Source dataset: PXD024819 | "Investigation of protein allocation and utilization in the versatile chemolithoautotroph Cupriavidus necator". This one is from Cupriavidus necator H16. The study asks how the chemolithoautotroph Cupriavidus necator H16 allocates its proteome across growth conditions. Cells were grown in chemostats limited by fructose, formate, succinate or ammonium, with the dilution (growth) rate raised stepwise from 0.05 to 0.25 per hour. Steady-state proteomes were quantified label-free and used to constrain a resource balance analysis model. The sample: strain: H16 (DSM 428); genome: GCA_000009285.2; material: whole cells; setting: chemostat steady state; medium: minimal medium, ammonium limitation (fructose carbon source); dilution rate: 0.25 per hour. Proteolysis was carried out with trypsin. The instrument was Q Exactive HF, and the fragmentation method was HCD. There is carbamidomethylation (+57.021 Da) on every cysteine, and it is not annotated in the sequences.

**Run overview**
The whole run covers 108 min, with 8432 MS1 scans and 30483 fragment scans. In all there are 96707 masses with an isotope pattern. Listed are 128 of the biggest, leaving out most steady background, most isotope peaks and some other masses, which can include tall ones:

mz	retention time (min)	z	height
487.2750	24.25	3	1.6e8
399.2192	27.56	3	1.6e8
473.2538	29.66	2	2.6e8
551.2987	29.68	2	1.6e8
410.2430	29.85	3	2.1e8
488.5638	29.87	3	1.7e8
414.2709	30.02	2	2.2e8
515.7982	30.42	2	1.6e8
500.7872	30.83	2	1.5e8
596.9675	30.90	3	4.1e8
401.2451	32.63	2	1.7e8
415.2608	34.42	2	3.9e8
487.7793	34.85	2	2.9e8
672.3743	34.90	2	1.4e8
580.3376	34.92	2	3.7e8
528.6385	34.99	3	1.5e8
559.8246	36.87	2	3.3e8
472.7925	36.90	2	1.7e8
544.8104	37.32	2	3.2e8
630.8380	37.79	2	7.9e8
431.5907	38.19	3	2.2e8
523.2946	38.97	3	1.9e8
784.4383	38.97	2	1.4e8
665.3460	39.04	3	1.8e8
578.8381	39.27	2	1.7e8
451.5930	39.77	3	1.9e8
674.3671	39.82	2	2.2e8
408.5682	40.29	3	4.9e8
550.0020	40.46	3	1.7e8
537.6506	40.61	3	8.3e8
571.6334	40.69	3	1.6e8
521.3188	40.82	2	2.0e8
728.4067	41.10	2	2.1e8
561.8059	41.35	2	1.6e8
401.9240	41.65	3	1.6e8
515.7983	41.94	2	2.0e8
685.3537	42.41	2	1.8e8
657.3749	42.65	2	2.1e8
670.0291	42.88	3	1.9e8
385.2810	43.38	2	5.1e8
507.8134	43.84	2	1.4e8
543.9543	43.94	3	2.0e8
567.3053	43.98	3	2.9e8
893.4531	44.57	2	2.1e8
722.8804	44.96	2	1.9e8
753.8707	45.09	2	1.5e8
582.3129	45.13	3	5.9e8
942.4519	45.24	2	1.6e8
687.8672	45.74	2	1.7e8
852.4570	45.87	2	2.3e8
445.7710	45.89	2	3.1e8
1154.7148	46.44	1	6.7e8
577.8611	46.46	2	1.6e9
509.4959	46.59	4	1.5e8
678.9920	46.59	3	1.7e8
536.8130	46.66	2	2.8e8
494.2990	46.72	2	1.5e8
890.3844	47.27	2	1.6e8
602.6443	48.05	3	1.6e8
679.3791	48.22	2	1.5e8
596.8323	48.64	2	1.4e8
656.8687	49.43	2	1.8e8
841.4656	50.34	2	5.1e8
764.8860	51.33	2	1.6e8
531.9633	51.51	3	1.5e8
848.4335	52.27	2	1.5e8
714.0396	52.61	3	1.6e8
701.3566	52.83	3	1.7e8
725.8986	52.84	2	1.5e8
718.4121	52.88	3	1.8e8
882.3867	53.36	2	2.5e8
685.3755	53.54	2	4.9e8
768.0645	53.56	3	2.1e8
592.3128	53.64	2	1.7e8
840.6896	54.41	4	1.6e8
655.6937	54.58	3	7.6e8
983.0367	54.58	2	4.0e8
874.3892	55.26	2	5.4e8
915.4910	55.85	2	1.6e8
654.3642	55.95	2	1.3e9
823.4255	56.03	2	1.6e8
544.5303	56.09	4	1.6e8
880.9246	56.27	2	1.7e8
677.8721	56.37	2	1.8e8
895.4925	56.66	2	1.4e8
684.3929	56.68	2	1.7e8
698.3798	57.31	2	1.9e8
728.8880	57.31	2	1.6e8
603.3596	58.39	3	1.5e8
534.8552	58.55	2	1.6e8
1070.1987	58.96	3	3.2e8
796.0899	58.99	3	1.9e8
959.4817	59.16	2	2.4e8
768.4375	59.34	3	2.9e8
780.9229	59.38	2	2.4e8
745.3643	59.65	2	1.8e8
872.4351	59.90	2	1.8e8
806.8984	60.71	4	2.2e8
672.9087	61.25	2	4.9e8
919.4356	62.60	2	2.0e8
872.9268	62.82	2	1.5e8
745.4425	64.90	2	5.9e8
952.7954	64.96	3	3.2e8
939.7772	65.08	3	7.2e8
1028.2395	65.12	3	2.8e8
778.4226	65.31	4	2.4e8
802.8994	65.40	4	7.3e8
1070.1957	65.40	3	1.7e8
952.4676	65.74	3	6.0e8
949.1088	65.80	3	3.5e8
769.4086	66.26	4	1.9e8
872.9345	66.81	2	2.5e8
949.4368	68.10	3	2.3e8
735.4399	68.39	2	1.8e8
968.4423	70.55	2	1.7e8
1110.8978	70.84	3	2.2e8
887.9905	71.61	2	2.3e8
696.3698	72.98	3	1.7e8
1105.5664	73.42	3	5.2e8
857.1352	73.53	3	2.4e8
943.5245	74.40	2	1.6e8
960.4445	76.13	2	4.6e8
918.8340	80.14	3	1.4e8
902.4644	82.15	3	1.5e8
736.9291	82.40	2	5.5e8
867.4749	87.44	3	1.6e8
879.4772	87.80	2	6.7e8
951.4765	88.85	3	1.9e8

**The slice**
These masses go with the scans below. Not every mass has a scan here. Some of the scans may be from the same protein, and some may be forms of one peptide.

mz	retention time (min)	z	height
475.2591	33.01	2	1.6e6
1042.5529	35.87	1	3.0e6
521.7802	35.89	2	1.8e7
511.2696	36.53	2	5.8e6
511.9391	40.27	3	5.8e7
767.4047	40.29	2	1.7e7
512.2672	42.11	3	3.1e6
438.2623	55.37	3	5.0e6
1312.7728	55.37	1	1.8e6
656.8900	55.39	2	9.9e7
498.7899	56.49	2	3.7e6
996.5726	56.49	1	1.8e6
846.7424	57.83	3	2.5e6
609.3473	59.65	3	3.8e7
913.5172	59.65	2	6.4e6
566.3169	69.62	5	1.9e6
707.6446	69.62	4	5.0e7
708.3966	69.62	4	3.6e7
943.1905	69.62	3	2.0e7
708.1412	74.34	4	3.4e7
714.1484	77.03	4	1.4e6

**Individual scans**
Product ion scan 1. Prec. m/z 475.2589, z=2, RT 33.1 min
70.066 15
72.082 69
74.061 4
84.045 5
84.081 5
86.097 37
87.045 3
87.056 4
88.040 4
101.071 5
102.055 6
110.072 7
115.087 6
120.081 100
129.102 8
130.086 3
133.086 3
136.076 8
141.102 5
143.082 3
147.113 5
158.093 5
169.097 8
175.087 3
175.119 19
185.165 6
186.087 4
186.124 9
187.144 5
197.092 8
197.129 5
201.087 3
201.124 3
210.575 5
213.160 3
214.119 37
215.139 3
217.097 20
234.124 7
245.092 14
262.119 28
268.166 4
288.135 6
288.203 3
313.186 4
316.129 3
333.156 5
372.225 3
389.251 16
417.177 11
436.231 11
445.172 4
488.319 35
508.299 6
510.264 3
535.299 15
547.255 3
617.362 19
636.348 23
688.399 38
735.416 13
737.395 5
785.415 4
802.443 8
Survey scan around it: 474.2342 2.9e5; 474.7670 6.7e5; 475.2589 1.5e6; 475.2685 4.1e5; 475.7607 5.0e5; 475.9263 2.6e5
Rank 1: FNAEVTLR, probability 0.99
Source protein: Large ribosomal subunit protein uL15 (rplO, Q0K638)
Fragment ions:
72.08	Imm-V
74.06	Imm-T
84.05	Imm-E-H2O
86.10	Imm-L/I
87.06	Imm-N
102.06	Imm-E
120.08	Imm-F
158.09	y1-NH3
175.12	y1
186.09	internal NA
187.14	internal TL-CO
197.13	internal TL-H2O
201.09	internal AE
201.12	internal VT
215.14	internal TL
234.12	a2
245.09	b2-NH3
262.12	b2
288.20	y2
316.13	b3-NH3
333.16	b3
372.23	y3-NH3
389.25	y3
445.17	b4-NH3
488.32	y4
617.36	y5
688.40	y6
785.42	y7-NH3
802.44	y7

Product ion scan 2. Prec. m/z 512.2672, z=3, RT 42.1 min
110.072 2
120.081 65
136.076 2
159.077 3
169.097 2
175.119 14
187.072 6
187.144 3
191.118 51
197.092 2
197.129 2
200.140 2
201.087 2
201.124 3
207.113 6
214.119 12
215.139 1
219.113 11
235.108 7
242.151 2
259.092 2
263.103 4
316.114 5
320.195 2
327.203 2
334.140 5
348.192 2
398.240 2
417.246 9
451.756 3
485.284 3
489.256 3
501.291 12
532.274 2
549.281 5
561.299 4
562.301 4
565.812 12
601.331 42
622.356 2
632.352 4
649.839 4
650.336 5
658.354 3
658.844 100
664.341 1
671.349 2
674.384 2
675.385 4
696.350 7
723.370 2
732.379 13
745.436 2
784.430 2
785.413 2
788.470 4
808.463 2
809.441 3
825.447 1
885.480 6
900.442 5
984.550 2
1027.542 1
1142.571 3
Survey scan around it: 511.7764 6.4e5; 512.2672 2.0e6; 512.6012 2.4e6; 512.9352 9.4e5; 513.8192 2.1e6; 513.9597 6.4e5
Rank 1: AFN[+0.9840]AEVTLRDIER, probability 0.99
Source protein: Large ribosomal subunit protein uL15 (rplO, Q0K638)
Fragment ions:
120.08	Imm-F
159.08	internal N[+0.9840]A-CO
175.12	y1
187.07	internal N[+0.9840]A
187.14	internal TL-CO
191.12	a2
197.13	internal TL-H2O
201.09	internal AE
201.12	internal VT
215.14	internal TL
219.11	b2
235.11	internal FN[+0.9840]-CO
263.10	internal FN[+0.9840]
316.11	internal N[+0.9840]AE
334.14	b3
417.25	y3
451.76	y7++
501.29	y8++
532.27	y4
565.81	y9++
601.33	y10++
649.84	y11-H2O++
650.34	y11-NH3++
658.84	y11++
671.35	y5-NH3
723.37	y12-H2O++
732.38	y12++
784.43	y6-NH3
885.48	y7-NH3
984.55	y8-NH3

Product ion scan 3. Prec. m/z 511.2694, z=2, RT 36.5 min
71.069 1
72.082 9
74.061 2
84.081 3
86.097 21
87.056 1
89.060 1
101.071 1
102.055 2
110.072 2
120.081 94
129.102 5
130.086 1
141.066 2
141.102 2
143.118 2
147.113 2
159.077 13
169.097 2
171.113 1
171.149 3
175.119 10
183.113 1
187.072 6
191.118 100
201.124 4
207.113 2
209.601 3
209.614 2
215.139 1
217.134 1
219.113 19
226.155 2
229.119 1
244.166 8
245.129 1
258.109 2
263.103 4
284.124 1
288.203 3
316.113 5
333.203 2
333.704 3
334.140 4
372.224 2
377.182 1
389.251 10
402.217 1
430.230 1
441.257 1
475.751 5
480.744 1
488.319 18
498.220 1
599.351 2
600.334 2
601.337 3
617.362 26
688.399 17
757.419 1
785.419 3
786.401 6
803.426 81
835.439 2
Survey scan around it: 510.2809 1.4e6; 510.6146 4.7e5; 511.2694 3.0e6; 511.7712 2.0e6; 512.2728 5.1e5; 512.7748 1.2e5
Against scan 2, the neutral mass is about 513.26 Da lighter. Shared peaks include scan 2's b2, b3 and y1. Shifted by that mass, divided by the ion's charge: that scan's y11++ to 402.22 (y7++ here), y12++ to 475.75 (y8++ here).
Rank 1: AFN[+0.9840]AEVTLR, probability 0.99
Source protein: Large ribosomal subunit protein uL15 (rplO, Q0K638)
Fragment ions:
72.08	Imm-V
74.06	Imm-T
86.10	Imm-L/I
102.06	Imm-E
120.08	Imm-F
159.08	internal N[+0.9840]A-CO
175.12	y1
183.11	internal VT-H2O
187.07	internal N[+0.9840]A
191.12	a2
201.12	internal VT
215.14	internal TL
219.11	b2
229.12	internal EV
263.10	internal FN[+0.9840]
288.20	y2
316.11	internal N[+0.9840]AE
334.14	b3
372.22	y3-NH3
389.25	y3
402.22	y7++
475.75	y8++
488.32	y4
599.35	y5-H2O
600.33	y5-NH3
617.36	y5
688.40	y6
785.42	y7-H2O
786.40	y7-NH3
803.43	y7

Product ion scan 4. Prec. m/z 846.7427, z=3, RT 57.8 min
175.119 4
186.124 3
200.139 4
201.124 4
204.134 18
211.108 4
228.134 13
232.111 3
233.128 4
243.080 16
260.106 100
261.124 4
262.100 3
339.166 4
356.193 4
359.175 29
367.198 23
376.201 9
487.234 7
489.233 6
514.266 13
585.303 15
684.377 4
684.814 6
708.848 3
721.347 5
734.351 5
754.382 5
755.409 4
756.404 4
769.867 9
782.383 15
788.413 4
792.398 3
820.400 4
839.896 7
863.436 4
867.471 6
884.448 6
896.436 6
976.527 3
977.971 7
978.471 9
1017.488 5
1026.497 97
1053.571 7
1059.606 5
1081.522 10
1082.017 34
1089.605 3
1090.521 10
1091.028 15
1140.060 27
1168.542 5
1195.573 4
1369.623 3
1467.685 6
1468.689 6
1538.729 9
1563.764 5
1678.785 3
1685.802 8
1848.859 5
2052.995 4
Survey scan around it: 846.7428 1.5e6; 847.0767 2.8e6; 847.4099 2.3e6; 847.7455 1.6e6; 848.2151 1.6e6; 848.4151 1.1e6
Rank 1: MQVQPYLDFGGRFDEAVAFYGK, probability 0.99
Source protein: VOC family protein (H16_B1645, Q0K0P4)
Fragment ions:
186.12	y2-H2O
200.14	internal QV-CO
204.13	y2
228.13	internal QV
232.11	a2
233.13	internal PY-CO
243.08	b2-NH3
260.11	b2
261.12	internal PY
356.19	internal QVQ
359.18	b3
367.20	y3
487.23	b4
489.23	internal PYLD
514.27	y4
585.30	y5
684.38	y6
708.85	y13++
755.41	y7
782.38	y14++
839.90	y15++
884.45	y8
896.44	y16++
977.97	y17++
978.47	y17++ isotope
1017.49	y18-H2O++
1026.50	y18++
1081.52	y19-H2O++
1082.02	y19-NH3++
1090.52	y19++
1091.03	y19++ isotope
1140.06	y20++
1195.57	y21-NH3++
1563.76	y14
1678.79	y15

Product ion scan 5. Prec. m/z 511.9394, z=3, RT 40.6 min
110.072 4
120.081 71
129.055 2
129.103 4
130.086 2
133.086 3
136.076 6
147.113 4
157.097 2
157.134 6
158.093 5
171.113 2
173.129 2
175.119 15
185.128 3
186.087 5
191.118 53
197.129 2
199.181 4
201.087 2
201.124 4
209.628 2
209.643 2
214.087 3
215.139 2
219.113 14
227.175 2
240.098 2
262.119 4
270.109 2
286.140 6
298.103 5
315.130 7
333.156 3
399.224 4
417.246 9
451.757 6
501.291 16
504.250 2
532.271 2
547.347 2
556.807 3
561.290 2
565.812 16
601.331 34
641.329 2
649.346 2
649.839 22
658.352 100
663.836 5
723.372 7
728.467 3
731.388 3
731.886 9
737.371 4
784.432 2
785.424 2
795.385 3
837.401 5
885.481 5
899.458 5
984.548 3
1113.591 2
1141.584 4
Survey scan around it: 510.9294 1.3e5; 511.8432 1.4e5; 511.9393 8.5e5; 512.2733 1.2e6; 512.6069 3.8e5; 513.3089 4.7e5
Against scan 2, the neutral mass is about 0.98 Da lighter. Recurring here: that scan's b2, y1, y3, y4, y7++, y8++, y9++ and y10++. Moved by the same mass, divided by the ion's charge: scan 2's b3 to 333.16, y11++ to 658.35, y12++ to 731.89.
Rank 1: AFNAEVTLRDIER, probability 0.99
Source protein: Large ribosomal subunit protein uL15 (rplO, Q0K638)
Fragment ions:
120.08	Imm-F
158.09	y1-NH3
173.13	internal VT-CO
175.12	y1
186.09	internal NA
191.12	a2
197.13	internal TL-H2O
201.09	internal AE
201.12	internal VT
215.14	internal TL
219.11	b2
262.12	internal FN
315.13	internal NAE
333.16	b3
417.25	y3
451.76	y7++
501.29	y8++
532.27	y4
556.81	y9-H2O++
565.81	y9++
601.33	y10++
649.35	y11-H2O++
649.84	y11-NH3++
658.35	y11++
723.37	y12-NH3++
731.89	y12++
784.43	y6-NH3
885.48	y7-NH3
984.55	y8-NH3
1113.59	y9-NH3

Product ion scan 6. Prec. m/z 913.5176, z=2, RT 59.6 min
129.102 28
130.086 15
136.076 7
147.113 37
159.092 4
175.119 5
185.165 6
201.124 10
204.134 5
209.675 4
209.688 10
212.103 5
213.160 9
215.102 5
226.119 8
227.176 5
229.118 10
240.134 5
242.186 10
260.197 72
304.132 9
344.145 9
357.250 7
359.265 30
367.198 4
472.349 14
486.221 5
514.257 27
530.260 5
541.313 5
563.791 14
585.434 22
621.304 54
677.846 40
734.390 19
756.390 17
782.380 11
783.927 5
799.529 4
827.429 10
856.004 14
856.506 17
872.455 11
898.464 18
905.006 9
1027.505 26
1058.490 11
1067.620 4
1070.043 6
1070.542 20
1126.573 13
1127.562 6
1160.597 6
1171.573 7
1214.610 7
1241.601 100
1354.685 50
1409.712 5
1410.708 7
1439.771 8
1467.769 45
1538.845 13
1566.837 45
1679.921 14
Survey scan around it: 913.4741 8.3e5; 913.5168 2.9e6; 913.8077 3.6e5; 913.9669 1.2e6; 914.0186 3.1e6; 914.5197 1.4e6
Rank 1: DIERLEAAEVDLLVLK, probability 0.99
Source protein: Large ribosomal subunit protein uL15 (rplO, Q0K638)
Fragment ions:
129.10	y1-H2O
130.09	y1-NH3
147.11	y1
185.17	internal LV-CO
201.12	a2
213.16	internal LV
215.10	internal VD
227.18	internal LL
229.12	b2
242.19	y2-H2O
260.20	y2
344.15	internal EVD
359.27	y3
472.35	y4
514.26	b4
563.79	b10++
585.43	y5
621.30	b11++
677.85	b12++
734.39	b13++
756.39	b6
783.93	b14++
799.53	y7
827.43	b7
856.00	y15++
856.51	y15++ isotope
898.46	b8
905.01	precursor-NH3++
1027.51	b9
1126.57	b10
1241.60	b11
1354.69	b12
1439.77	a13
1467.77	b13
1538.85	a14
1566.84	b14
1679.92	b15

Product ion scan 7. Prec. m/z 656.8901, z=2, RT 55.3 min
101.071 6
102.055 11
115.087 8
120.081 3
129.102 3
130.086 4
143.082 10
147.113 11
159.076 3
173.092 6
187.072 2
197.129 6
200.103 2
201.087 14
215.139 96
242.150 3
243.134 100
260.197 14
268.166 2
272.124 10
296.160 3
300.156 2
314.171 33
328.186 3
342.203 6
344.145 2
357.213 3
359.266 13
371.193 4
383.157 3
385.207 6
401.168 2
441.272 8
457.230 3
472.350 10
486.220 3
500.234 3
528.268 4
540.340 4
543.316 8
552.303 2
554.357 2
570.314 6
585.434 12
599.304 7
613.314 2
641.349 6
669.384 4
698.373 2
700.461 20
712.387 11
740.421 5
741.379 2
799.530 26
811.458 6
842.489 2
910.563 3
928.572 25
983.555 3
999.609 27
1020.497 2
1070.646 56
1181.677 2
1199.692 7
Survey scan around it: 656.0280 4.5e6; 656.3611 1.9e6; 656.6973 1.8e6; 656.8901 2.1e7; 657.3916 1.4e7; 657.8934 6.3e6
Against scan 6, this peptide measures about 513.26 Da lighter. Shared peaks include scan 6's y1, y2, y3, y4, y5 and y7. Moved by the same mass: scan 6's b6 to 243.13 (b2 here), b7 to 314.17 (b3 here), b8 to 385.21 (b4 here), b10 to 613.31 (b6 here).
Rank 1: LEAAEVDLLVLK, probability 0.99
Source protein: Large ribosomal subunit protein uL15 (rplO, Q0K638)
Fragment ions:
102.06	Imm-E
115.09	internal AA-CO
129.10	y1-H2O
130.09	y1-NH3
143.08	internal AA
147.11	y1
173.09	internal EA-CO
201.09	internal EA
215.14	a2
243.13	b2
260.20	y2
272.12	internal EAA
296.16	b3-H2O
300.16	internal AEV
314.17	b3
328.19	internal VDL
342.20	internal DLL
344.15	internal EVD
357.21	a4
359.27	y3
371.19	internal AAEV
385.21	b4
401.17	internal EAAE
441.27	internal VDLL
457.23	internal EVDL
472.35	y4
585.43	y5
613.31	b6
700.46	y6
799.53	y7
910.56	y8-H2O
928.57	y8
999.61	y9
1070.65	y10
1181.68	y11-H2O
1199.69	y11

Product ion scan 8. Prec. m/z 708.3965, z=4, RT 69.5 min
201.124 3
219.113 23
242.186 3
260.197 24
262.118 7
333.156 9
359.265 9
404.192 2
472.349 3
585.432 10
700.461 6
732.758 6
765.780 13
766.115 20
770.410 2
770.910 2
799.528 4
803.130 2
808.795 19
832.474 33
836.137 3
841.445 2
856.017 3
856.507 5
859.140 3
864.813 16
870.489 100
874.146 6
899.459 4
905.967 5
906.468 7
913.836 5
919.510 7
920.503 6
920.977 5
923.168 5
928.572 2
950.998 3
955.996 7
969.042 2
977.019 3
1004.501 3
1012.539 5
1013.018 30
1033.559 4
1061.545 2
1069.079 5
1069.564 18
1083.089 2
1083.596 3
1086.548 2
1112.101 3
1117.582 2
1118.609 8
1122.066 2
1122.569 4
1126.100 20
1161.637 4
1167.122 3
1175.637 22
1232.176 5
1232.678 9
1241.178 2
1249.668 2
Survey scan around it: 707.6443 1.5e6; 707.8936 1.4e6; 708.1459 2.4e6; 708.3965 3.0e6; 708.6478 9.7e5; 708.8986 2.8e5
Rank 1: AFNAEVTLRDIERLEAAEVDLLVLK picked at isotope +3, probability 0.99
Source protein: Large ribosomal subunit protein uL15 (rplO, Q0K638)
Fragment ions:
201.12	internal VT
219.11	b2
242.19	y2-H2O
260.20	y2
262.12	internal FN
333.16	b3
359.27	y3
404.19	b4
472.35	y4
585.43	y5
700.46	y6
732.76	y19+++
765.78	y20+++
766.12	y20+++ isotope
799.53	y7
808.80	y21+++
832.47	y22+++
870.49	y23+++
905.97	b16-H2O++
906.47	b16-NH3++
919.51	y24+++
928.57	y8
1122.07	b20++
1122.57	b20++ isotope

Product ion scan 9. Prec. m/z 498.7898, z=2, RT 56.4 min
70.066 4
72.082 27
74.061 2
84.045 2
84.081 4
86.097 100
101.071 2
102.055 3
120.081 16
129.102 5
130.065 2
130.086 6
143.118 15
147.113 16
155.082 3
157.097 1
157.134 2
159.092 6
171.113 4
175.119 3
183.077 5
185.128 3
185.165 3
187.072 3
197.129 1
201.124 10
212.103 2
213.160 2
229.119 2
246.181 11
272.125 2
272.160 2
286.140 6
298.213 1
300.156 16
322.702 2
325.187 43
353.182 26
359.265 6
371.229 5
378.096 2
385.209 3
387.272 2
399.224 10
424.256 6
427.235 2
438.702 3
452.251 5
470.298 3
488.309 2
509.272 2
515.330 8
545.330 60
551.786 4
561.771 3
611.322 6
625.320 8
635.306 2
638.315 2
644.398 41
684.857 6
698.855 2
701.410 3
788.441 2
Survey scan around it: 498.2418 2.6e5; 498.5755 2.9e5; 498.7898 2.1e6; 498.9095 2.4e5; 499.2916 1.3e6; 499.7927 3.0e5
Rank 1: [-17.0265]-QAGLVGELVK, probability 0.99
Source protein: Large ribosomal subunit protein uL15 (rplO, Q0K638)
Fragment ions:
72.08	Imm-V
84.05	a1
84.08	Imm-K-NH3
86.10	Imm-L/I
101.07	Imm-Q
102.06	Imm-E
129.10	y1-H2O
130.09	y1-NH3
143.12	internal GL-CO
147.11	y1
155.08	a2
157.10	internal VG
171.11	internal GL
183.08	b2
185.17	internal LV-CO
187.07	internal GE
212.10	a3
213.16	internal LV
246.18	y2
286.14	internal VGE
300.16	internal GEL
322.70	y6++
325.19	a4
353.18	b4
359.27	y3
399.22	internal LVGE
424.26	a5
452.25	b5
470.30	y4-H2O
488.31	y4
509.27	b6
545.33	y5
638.32	b7
644.40	y6

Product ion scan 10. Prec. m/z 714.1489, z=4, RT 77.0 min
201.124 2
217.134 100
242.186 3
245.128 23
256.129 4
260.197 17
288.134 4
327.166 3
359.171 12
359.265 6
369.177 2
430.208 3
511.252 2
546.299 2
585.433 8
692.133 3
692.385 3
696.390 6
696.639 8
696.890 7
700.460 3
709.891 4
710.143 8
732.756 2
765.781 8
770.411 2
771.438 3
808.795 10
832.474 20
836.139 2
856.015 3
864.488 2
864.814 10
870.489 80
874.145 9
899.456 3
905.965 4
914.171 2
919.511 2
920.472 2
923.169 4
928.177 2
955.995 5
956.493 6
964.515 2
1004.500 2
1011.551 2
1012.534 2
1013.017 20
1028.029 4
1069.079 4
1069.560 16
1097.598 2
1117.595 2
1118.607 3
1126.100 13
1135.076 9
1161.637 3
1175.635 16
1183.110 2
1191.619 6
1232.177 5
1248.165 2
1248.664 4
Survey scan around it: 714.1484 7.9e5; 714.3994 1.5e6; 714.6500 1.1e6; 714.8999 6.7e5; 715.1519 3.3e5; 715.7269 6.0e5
Against scan 6, the neutral mass is about 1027.55 Da heavier. Recurring here: that scan's y2, y3 and y5. Shifted by that mass, divided by the ion's charge: scan 6's b11++ to 1135.08 (b20++ here), b12++ to 1191.62 (b21++ here), b13++ to 1248.17 (b22++ here).
Rank 1: [+26.0157]-AFNAEVTLRDIERLEAAEVDLLVLK, probability 0.80; alternatively anything else, probability 0.20
Source protein: Large ribosomal subunit protein uL15 (rplO, Q0K638), if the peptide is right
Fragment ions:
201.12	internal VT
217.13	a2
242.19	y2-H2O
245.13	b2
260.20	y2
359.17	b3
359.27	y3
430.21	b4
585.43	y5
700.46	y6
709.89	precursor-NH3++++
710.14	precursor-NH3++++ isotope
732.76	y19+++
765.78	y20+++
808.80	y21+++
832.47	y22+++
870.49	y23+++
919.51	y24+++
1028.03	b18++
1135.08	b20++
1183.11	b21-NH3++
1191.62	b21++
1248.17	b22++
1248.66	b22++ isotope

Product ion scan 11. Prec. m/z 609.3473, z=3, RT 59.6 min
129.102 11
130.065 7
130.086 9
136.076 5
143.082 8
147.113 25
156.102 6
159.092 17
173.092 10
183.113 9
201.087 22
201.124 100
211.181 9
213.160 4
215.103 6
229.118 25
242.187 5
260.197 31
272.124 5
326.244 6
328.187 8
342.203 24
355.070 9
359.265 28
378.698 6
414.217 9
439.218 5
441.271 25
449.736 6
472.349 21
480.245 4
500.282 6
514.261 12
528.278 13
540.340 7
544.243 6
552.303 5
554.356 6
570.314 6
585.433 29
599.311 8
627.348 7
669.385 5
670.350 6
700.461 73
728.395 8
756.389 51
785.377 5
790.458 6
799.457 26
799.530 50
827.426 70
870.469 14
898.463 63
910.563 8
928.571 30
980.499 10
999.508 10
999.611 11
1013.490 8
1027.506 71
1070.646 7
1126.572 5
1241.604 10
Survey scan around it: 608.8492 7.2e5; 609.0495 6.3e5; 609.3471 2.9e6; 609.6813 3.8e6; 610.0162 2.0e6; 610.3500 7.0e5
The same neutral mass as scan 6, in a different charge state and at about the same time. Shared peaks include that scan's b10, b11, y1, y2, y3, y4, y5 and y7.
Rank 1: DIERLEAAEVDLLVLK, probability 0.99
Source protein: Large ribosomal subunit protein uL15 (rplO, Q0K638)
Fragment ions:
129.10	y1-H2O
130.09	y1-NH3
143.08	internal AA
147.11	y1
173.09	internal EA-CO
201.09	internal EA
201.12	a2
213.16	internal LV
215.10	internal VD
229.12	b2
242.19	y2-H2O
260.20	y2
272.12	internal EAA
326.24	internal LLV
328.19	internal VDL
342.20	internal DLL
359.27	y3
378.70	b6++
414.22	b7++
441.27	internal VDLL
449.74	b8++
472.35	y4
514.26	b4
528.28	internal ERLE
585.43	y5
627.35	b5
700.46	y6
728.40	a6
756.39	b6
790.46	y14-H2O++
799.46	y14++
799.53	y7
827.43	b7
870.47	a8
898.46	b8
910.56	y8-H2O
928.57	y8
999.51	a9
999.61	y9
1027.51	b9
1070.65	y10
1126.57	b10
1241.60	b11

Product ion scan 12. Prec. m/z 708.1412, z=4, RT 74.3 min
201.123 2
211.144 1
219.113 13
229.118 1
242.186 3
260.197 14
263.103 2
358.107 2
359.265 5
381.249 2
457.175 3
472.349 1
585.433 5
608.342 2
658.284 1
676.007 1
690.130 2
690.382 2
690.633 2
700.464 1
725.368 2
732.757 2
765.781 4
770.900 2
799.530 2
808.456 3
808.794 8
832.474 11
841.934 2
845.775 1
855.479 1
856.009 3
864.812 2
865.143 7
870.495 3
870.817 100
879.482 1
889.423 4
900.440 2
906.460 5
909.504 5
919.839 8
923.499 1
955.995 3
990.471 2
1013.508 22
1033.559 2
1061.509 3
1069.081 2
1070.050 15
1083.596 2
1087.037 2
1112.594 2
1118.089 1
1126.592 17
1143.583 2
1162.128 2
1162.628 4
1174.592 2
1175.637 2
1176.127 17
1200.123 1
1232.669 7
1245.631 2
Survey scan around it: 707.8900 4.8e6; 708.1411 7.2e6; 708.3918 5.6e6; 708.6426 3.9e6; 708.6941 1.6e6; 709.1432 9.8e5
Rank 1: AFN[+0.9840]AEVTLRDIERLEAAEVDLLVLK picked at isotope +1, probability 0.90
Source protein: Large ribosomal subunit protein uL15 (rplO, Q0K638)
Fragment ions:
201.12	internal VT
219.11	b2
229.12	internal EV
242.19	y2-H2O
260.20	y2
263.10	internal FN[+0.9840]
359.27	y3
472.35	y4
585.43	y5
690.13	y24++++
690.38	y24++++ isotope
690.63	y24++++ 2nd isotope
700.46	y6
732.76	y19+++
765.78	y20+++
799.53	y7
808.79	y21+++
832.47	y22+++
856.01	y15++
870.82	y23+++
906.46	b16-H2O++
919.84	y24+++

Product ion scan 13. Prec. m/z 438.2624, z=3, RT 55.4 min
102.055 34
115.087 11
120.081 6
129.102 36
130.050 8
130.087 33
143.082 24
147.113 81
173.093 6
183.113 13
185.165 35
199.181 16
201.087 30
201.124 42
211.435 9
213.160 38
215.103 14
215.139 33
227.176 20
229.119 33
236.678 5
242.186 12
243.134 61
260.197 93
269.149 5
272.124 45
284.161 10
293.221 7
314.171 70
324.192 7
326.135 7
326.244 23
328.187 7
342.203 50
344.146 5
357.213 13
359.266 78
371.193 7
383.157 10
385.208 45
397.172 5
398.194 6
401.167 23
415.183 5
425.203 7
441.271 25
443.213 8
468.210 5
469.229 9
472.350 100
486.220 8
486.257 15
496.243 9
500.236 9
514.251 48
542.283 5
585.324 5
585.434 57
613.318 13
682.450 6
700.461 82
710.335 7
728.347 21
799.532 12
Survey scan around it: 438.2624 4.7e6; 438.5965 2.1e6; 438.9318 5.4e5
The same neutral mass as scan 7, at another charge and at about the same time. The peaks in common include scan 7's b6, y1, y2, y3, y4, y5, y6 and y7.
Rank 1: LEAAEVDLLVLK, probability 0.99
Source protein: Large ribosomal subunit protein uL15 (rplO, Q0K638)
Fragment ions:
102.06	Imm-E
115.09	internal AA-CO
129.10	y1-H2O
130.09	y1-NH3
143.08	internal AA
147.11	y1
173.09	internal EA-CO
185.17	internal LV-CO
199.18	internal LL-CO
201.09	internal EA
201.12	internal EV-CO
213.16	internal LV
215.10	internal VD
215.14	a2
227.18	internal LL
229.12	internal EV
236.68	y4++
242.19	y2-H2O
243.13	b2
260.20	y2
272.12	internal EAA
293.22	y5++
314.17	b3
326.14	internal EVD-H2O
326.24	internal LLV
328.19	internal VDL
342.20	internal DLL
344.15	internal EVD
357.21	a4
359.27	y3
371.19	internal AAEV
385.21	b4
401.17	internal EAAE
415.18	internal AEVD
441.27	internal VDLL
472.35	y4
486.26	a5
496.24	b5-H2O
514.25	b5
585.32	a6
585.43	y5
613.32	b6
682.45	y6-H2O
700.46	y6
710.34	b7-H2O
728.35	b7
799.53	y7

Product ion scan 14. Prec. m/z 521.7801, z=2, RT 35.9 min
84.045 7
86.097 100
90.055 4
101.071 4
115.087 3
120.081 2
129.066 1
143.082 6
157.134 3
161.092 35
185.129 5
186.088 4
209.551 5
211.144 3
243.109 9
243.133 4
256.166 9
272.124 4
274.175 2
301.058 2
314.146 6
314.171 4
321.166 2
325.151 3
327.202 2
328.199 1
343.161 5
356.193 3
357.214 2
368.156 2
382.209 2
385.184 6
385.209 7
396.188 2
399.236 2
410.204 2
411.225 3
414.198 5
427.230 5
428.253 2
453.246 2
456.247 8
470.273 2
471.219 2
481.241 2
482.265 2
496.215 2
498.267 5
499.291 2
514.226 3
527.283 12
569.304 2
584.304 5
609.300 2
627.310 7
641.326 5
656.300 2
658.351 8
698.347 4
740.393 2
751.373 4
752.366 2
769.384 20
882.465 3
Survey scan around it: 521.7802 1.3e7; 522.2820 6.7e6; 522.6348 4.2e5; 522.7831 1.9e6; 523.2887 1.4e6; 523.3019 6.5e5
Rank 1: AAIEAAGGQIAA, probability 0.99
Source protein: Large ribosomal subunit protein uL15 (rplO, Q0K638)
Fragment ions:
84.05	Imm-E-H2O
86.10	Imm-L/I
90.06	y1
101.07	Imm-Q
115.09	a2
129.07	internal AG
143.08	b2
157.13	internal AI-CO
161.09	y2
185.13	internal AI
186.09	internal GQ
243.11	internal GGQ
243.13	internal IE
256.17	b3
272.12	internal EAA
274.18	y3
314.15	internal AGGQ
314.17	internal AIE
356.19	internal GGQI
357.21	a4
385.21	b4
428.25	a5
456.25	b5
499.29	a6
527.28	b6
584.30	b7
641.33	b8
658.35	y8
751.37	b9-H2O
769.38	b9
882.47	b10

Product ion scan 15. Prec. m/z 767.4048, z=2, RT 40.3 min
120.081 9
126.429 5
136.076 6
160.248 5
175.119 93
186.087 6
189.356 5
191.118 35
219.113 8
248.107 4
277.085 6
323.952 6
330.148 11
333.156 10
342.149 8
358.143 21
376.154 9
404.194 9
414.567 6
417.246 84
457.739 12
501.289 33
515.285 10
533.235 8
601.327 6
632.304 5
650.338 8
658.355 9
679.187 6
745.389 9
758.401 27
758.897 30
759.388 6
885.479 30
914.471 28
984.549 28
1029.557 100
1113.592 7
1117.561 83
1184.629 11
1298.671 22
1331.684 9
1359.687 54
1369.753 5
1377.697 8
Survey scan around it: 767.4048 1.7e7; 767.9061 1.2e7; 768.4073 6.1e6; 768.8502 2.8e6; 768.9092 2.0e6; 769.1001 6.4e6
Same neutral mass as scan 5, at another charge and at about the same time. Shared peaks include that scan's b2, b3, y1, y3, y8++, y10++ and y11++.
Rank 1: AFNAEVTLRDIER, probability 0.99
Source protein: Large ribosomal subunit protein uL15 (rplO, Q0K638)
Fragment ions:
120.08	Imm-F
175.12	y1
186.09	internal NA
191.12	a2
219.11	b2
333.16	b3
404.19	b4
417.25	y3
501.29	y8++
533.24	b5
601.33	y10++
632.30	b6
658.36	y11++
758.40	precursor-H2O++
758.90	precursor-NH3++
885.48	y7-NH3
984.55	y8-NH3
1113.59	y9-NH3
1117.56	b10
1184.63	y10-NH3
1298.67	y11-NH3
1359.69	b12

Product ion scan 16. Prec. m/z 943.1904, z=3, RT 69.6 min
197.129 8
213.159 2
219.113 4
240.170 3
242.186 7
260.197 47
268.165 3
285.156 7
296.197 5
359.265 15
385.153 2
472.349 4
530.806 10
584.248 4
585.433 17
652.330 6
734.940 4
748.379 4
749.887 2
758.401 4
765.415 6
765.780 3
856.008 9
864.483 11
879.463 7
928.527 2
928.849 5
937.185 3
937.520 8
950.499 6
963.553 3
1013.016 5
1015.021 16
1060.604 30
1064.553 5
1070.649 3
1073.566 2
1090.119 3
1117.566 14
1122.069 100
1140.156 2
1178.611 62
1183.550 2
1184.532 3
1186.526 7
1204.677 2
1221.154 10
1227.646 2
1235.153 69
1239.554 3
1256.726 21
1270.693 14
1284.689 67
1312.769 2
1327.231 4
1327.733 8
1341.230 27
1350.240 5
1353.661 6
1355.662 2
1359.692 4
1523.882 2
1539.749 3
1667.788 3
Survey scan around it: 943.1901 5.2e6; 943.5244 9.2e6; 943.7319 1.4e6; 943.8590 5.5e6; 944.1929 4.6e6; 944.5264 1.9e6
Compared with scan 6, this peptide measures about 1001.53 Da heavier. Recurring here: scan 6's y2, y3, y4, y5 and y15++. Moved by the same mass, divided by the ion's charge: that scan's b10++ to 1064.55 (b19++ here), b11++ to 1122.07 (b20++ here), b12++ to 1178.61 (b21++ here), b13++ to 1235.15 (b22++ here), b14++ to 1284.69 (b23++ here).
Rank 1: AFNAEVTLRDIERLEAAEVDLLVLK, probability 0.99
Source protein: Large ribosomal subunit protein uL15 (rplO, Q0K638)
Fragment ions:
213.16	internal LV
219.11	b2
242.19	y2-H2O
260.20	y2
359.27	y3
472.35	y4
585.43	y5
734.94	y13++
749.89	b13-NH3++
758.40	b13++
856.01	y15++
879.46	b15++
937.19	precursor-H2O+++
937.52	precursor-NH3+++
950.50	b17++
1015.02	b18++
1064.55	b19++
1070.65	y10
1090.12	y19-NH3++
1117.57	b10
1122.07	b20++
1178.61	b21++
1235.15	b22++
1284.69	b23++
1312.77	y12
1341.23	b24++
1359.69	b12

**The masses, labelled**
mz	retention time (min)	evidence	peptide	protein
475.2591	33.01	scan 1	FNAEVTLR	rplO
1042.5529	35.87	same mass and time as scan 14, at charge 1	AAIEAAGGQIAA	rplO
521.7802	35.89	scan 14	AAIEAAGGQIAA	rplO
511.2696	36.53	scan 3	AFN[+0.9840]AEVTLR	rplO
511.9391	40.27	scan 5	AFNAEVTLRDIER	rplO
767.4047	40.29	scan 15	AFNAEVTLRDIER	rplO
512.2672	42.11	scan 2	AFN[+0.9840]AEVTLRDIER	rplO
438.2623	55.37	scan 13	LEAAEVDLLVLK	rplO
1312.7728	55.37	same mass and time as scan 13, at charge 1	LEAAEVDLLVLK	rplO
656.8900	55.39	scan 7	LEAAEVDLLVLK	rplO
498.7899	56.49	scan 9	[-17.0265]-QAGLVGELVK	rplO
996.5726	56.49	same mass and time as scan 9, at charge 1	[-17.0265]-QAGLVGELVK	rplO
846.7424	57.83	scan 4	MQVQPYLDFGGRFDEAVAFYGK	VOC family protein (Q0K0P4)
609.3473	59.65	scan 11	DIERLEAAEVDLLVLK	rplO
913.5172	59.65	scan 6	DIERLEAAEVDLLVLK	rplO
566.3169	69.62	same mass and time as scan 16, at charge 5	AFNAEVTLRDIERLEAAEVDLLVLK	rplO
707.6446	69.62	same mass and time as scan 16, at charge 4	AFNAEVTLRDIERLEAAEVDLLVLK	rplO
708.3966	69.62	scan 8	AFNAEVTLRDIERLEAAEVDLLVLK picked at isotope +3	rplO
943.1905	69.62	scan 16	AFNAEVTLRDIERLEAAEVDLLVLK	rplO
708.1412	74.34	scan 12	AFN[+0.9840]AEVTLRDIERLEAAEVDLLVLK picked at isotope +1	rplO
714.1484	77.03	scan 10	[+26.0157]-AFNAEVTLRDIERLEAAEVDLLVLK (uncertain)	rplO, if the peptide is right

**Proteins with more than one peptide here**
- Scans 1, 2, 3, 5, 6, 7, 8, 9, 11, 12, 13, 14, 15 and 16: 8 peptides of Large ribosomal subunit protein uL15 (rplO, Q0K638). These scans cover residues 72-106 and 133-144 of its 144 residues. Scan 10 may belong here too.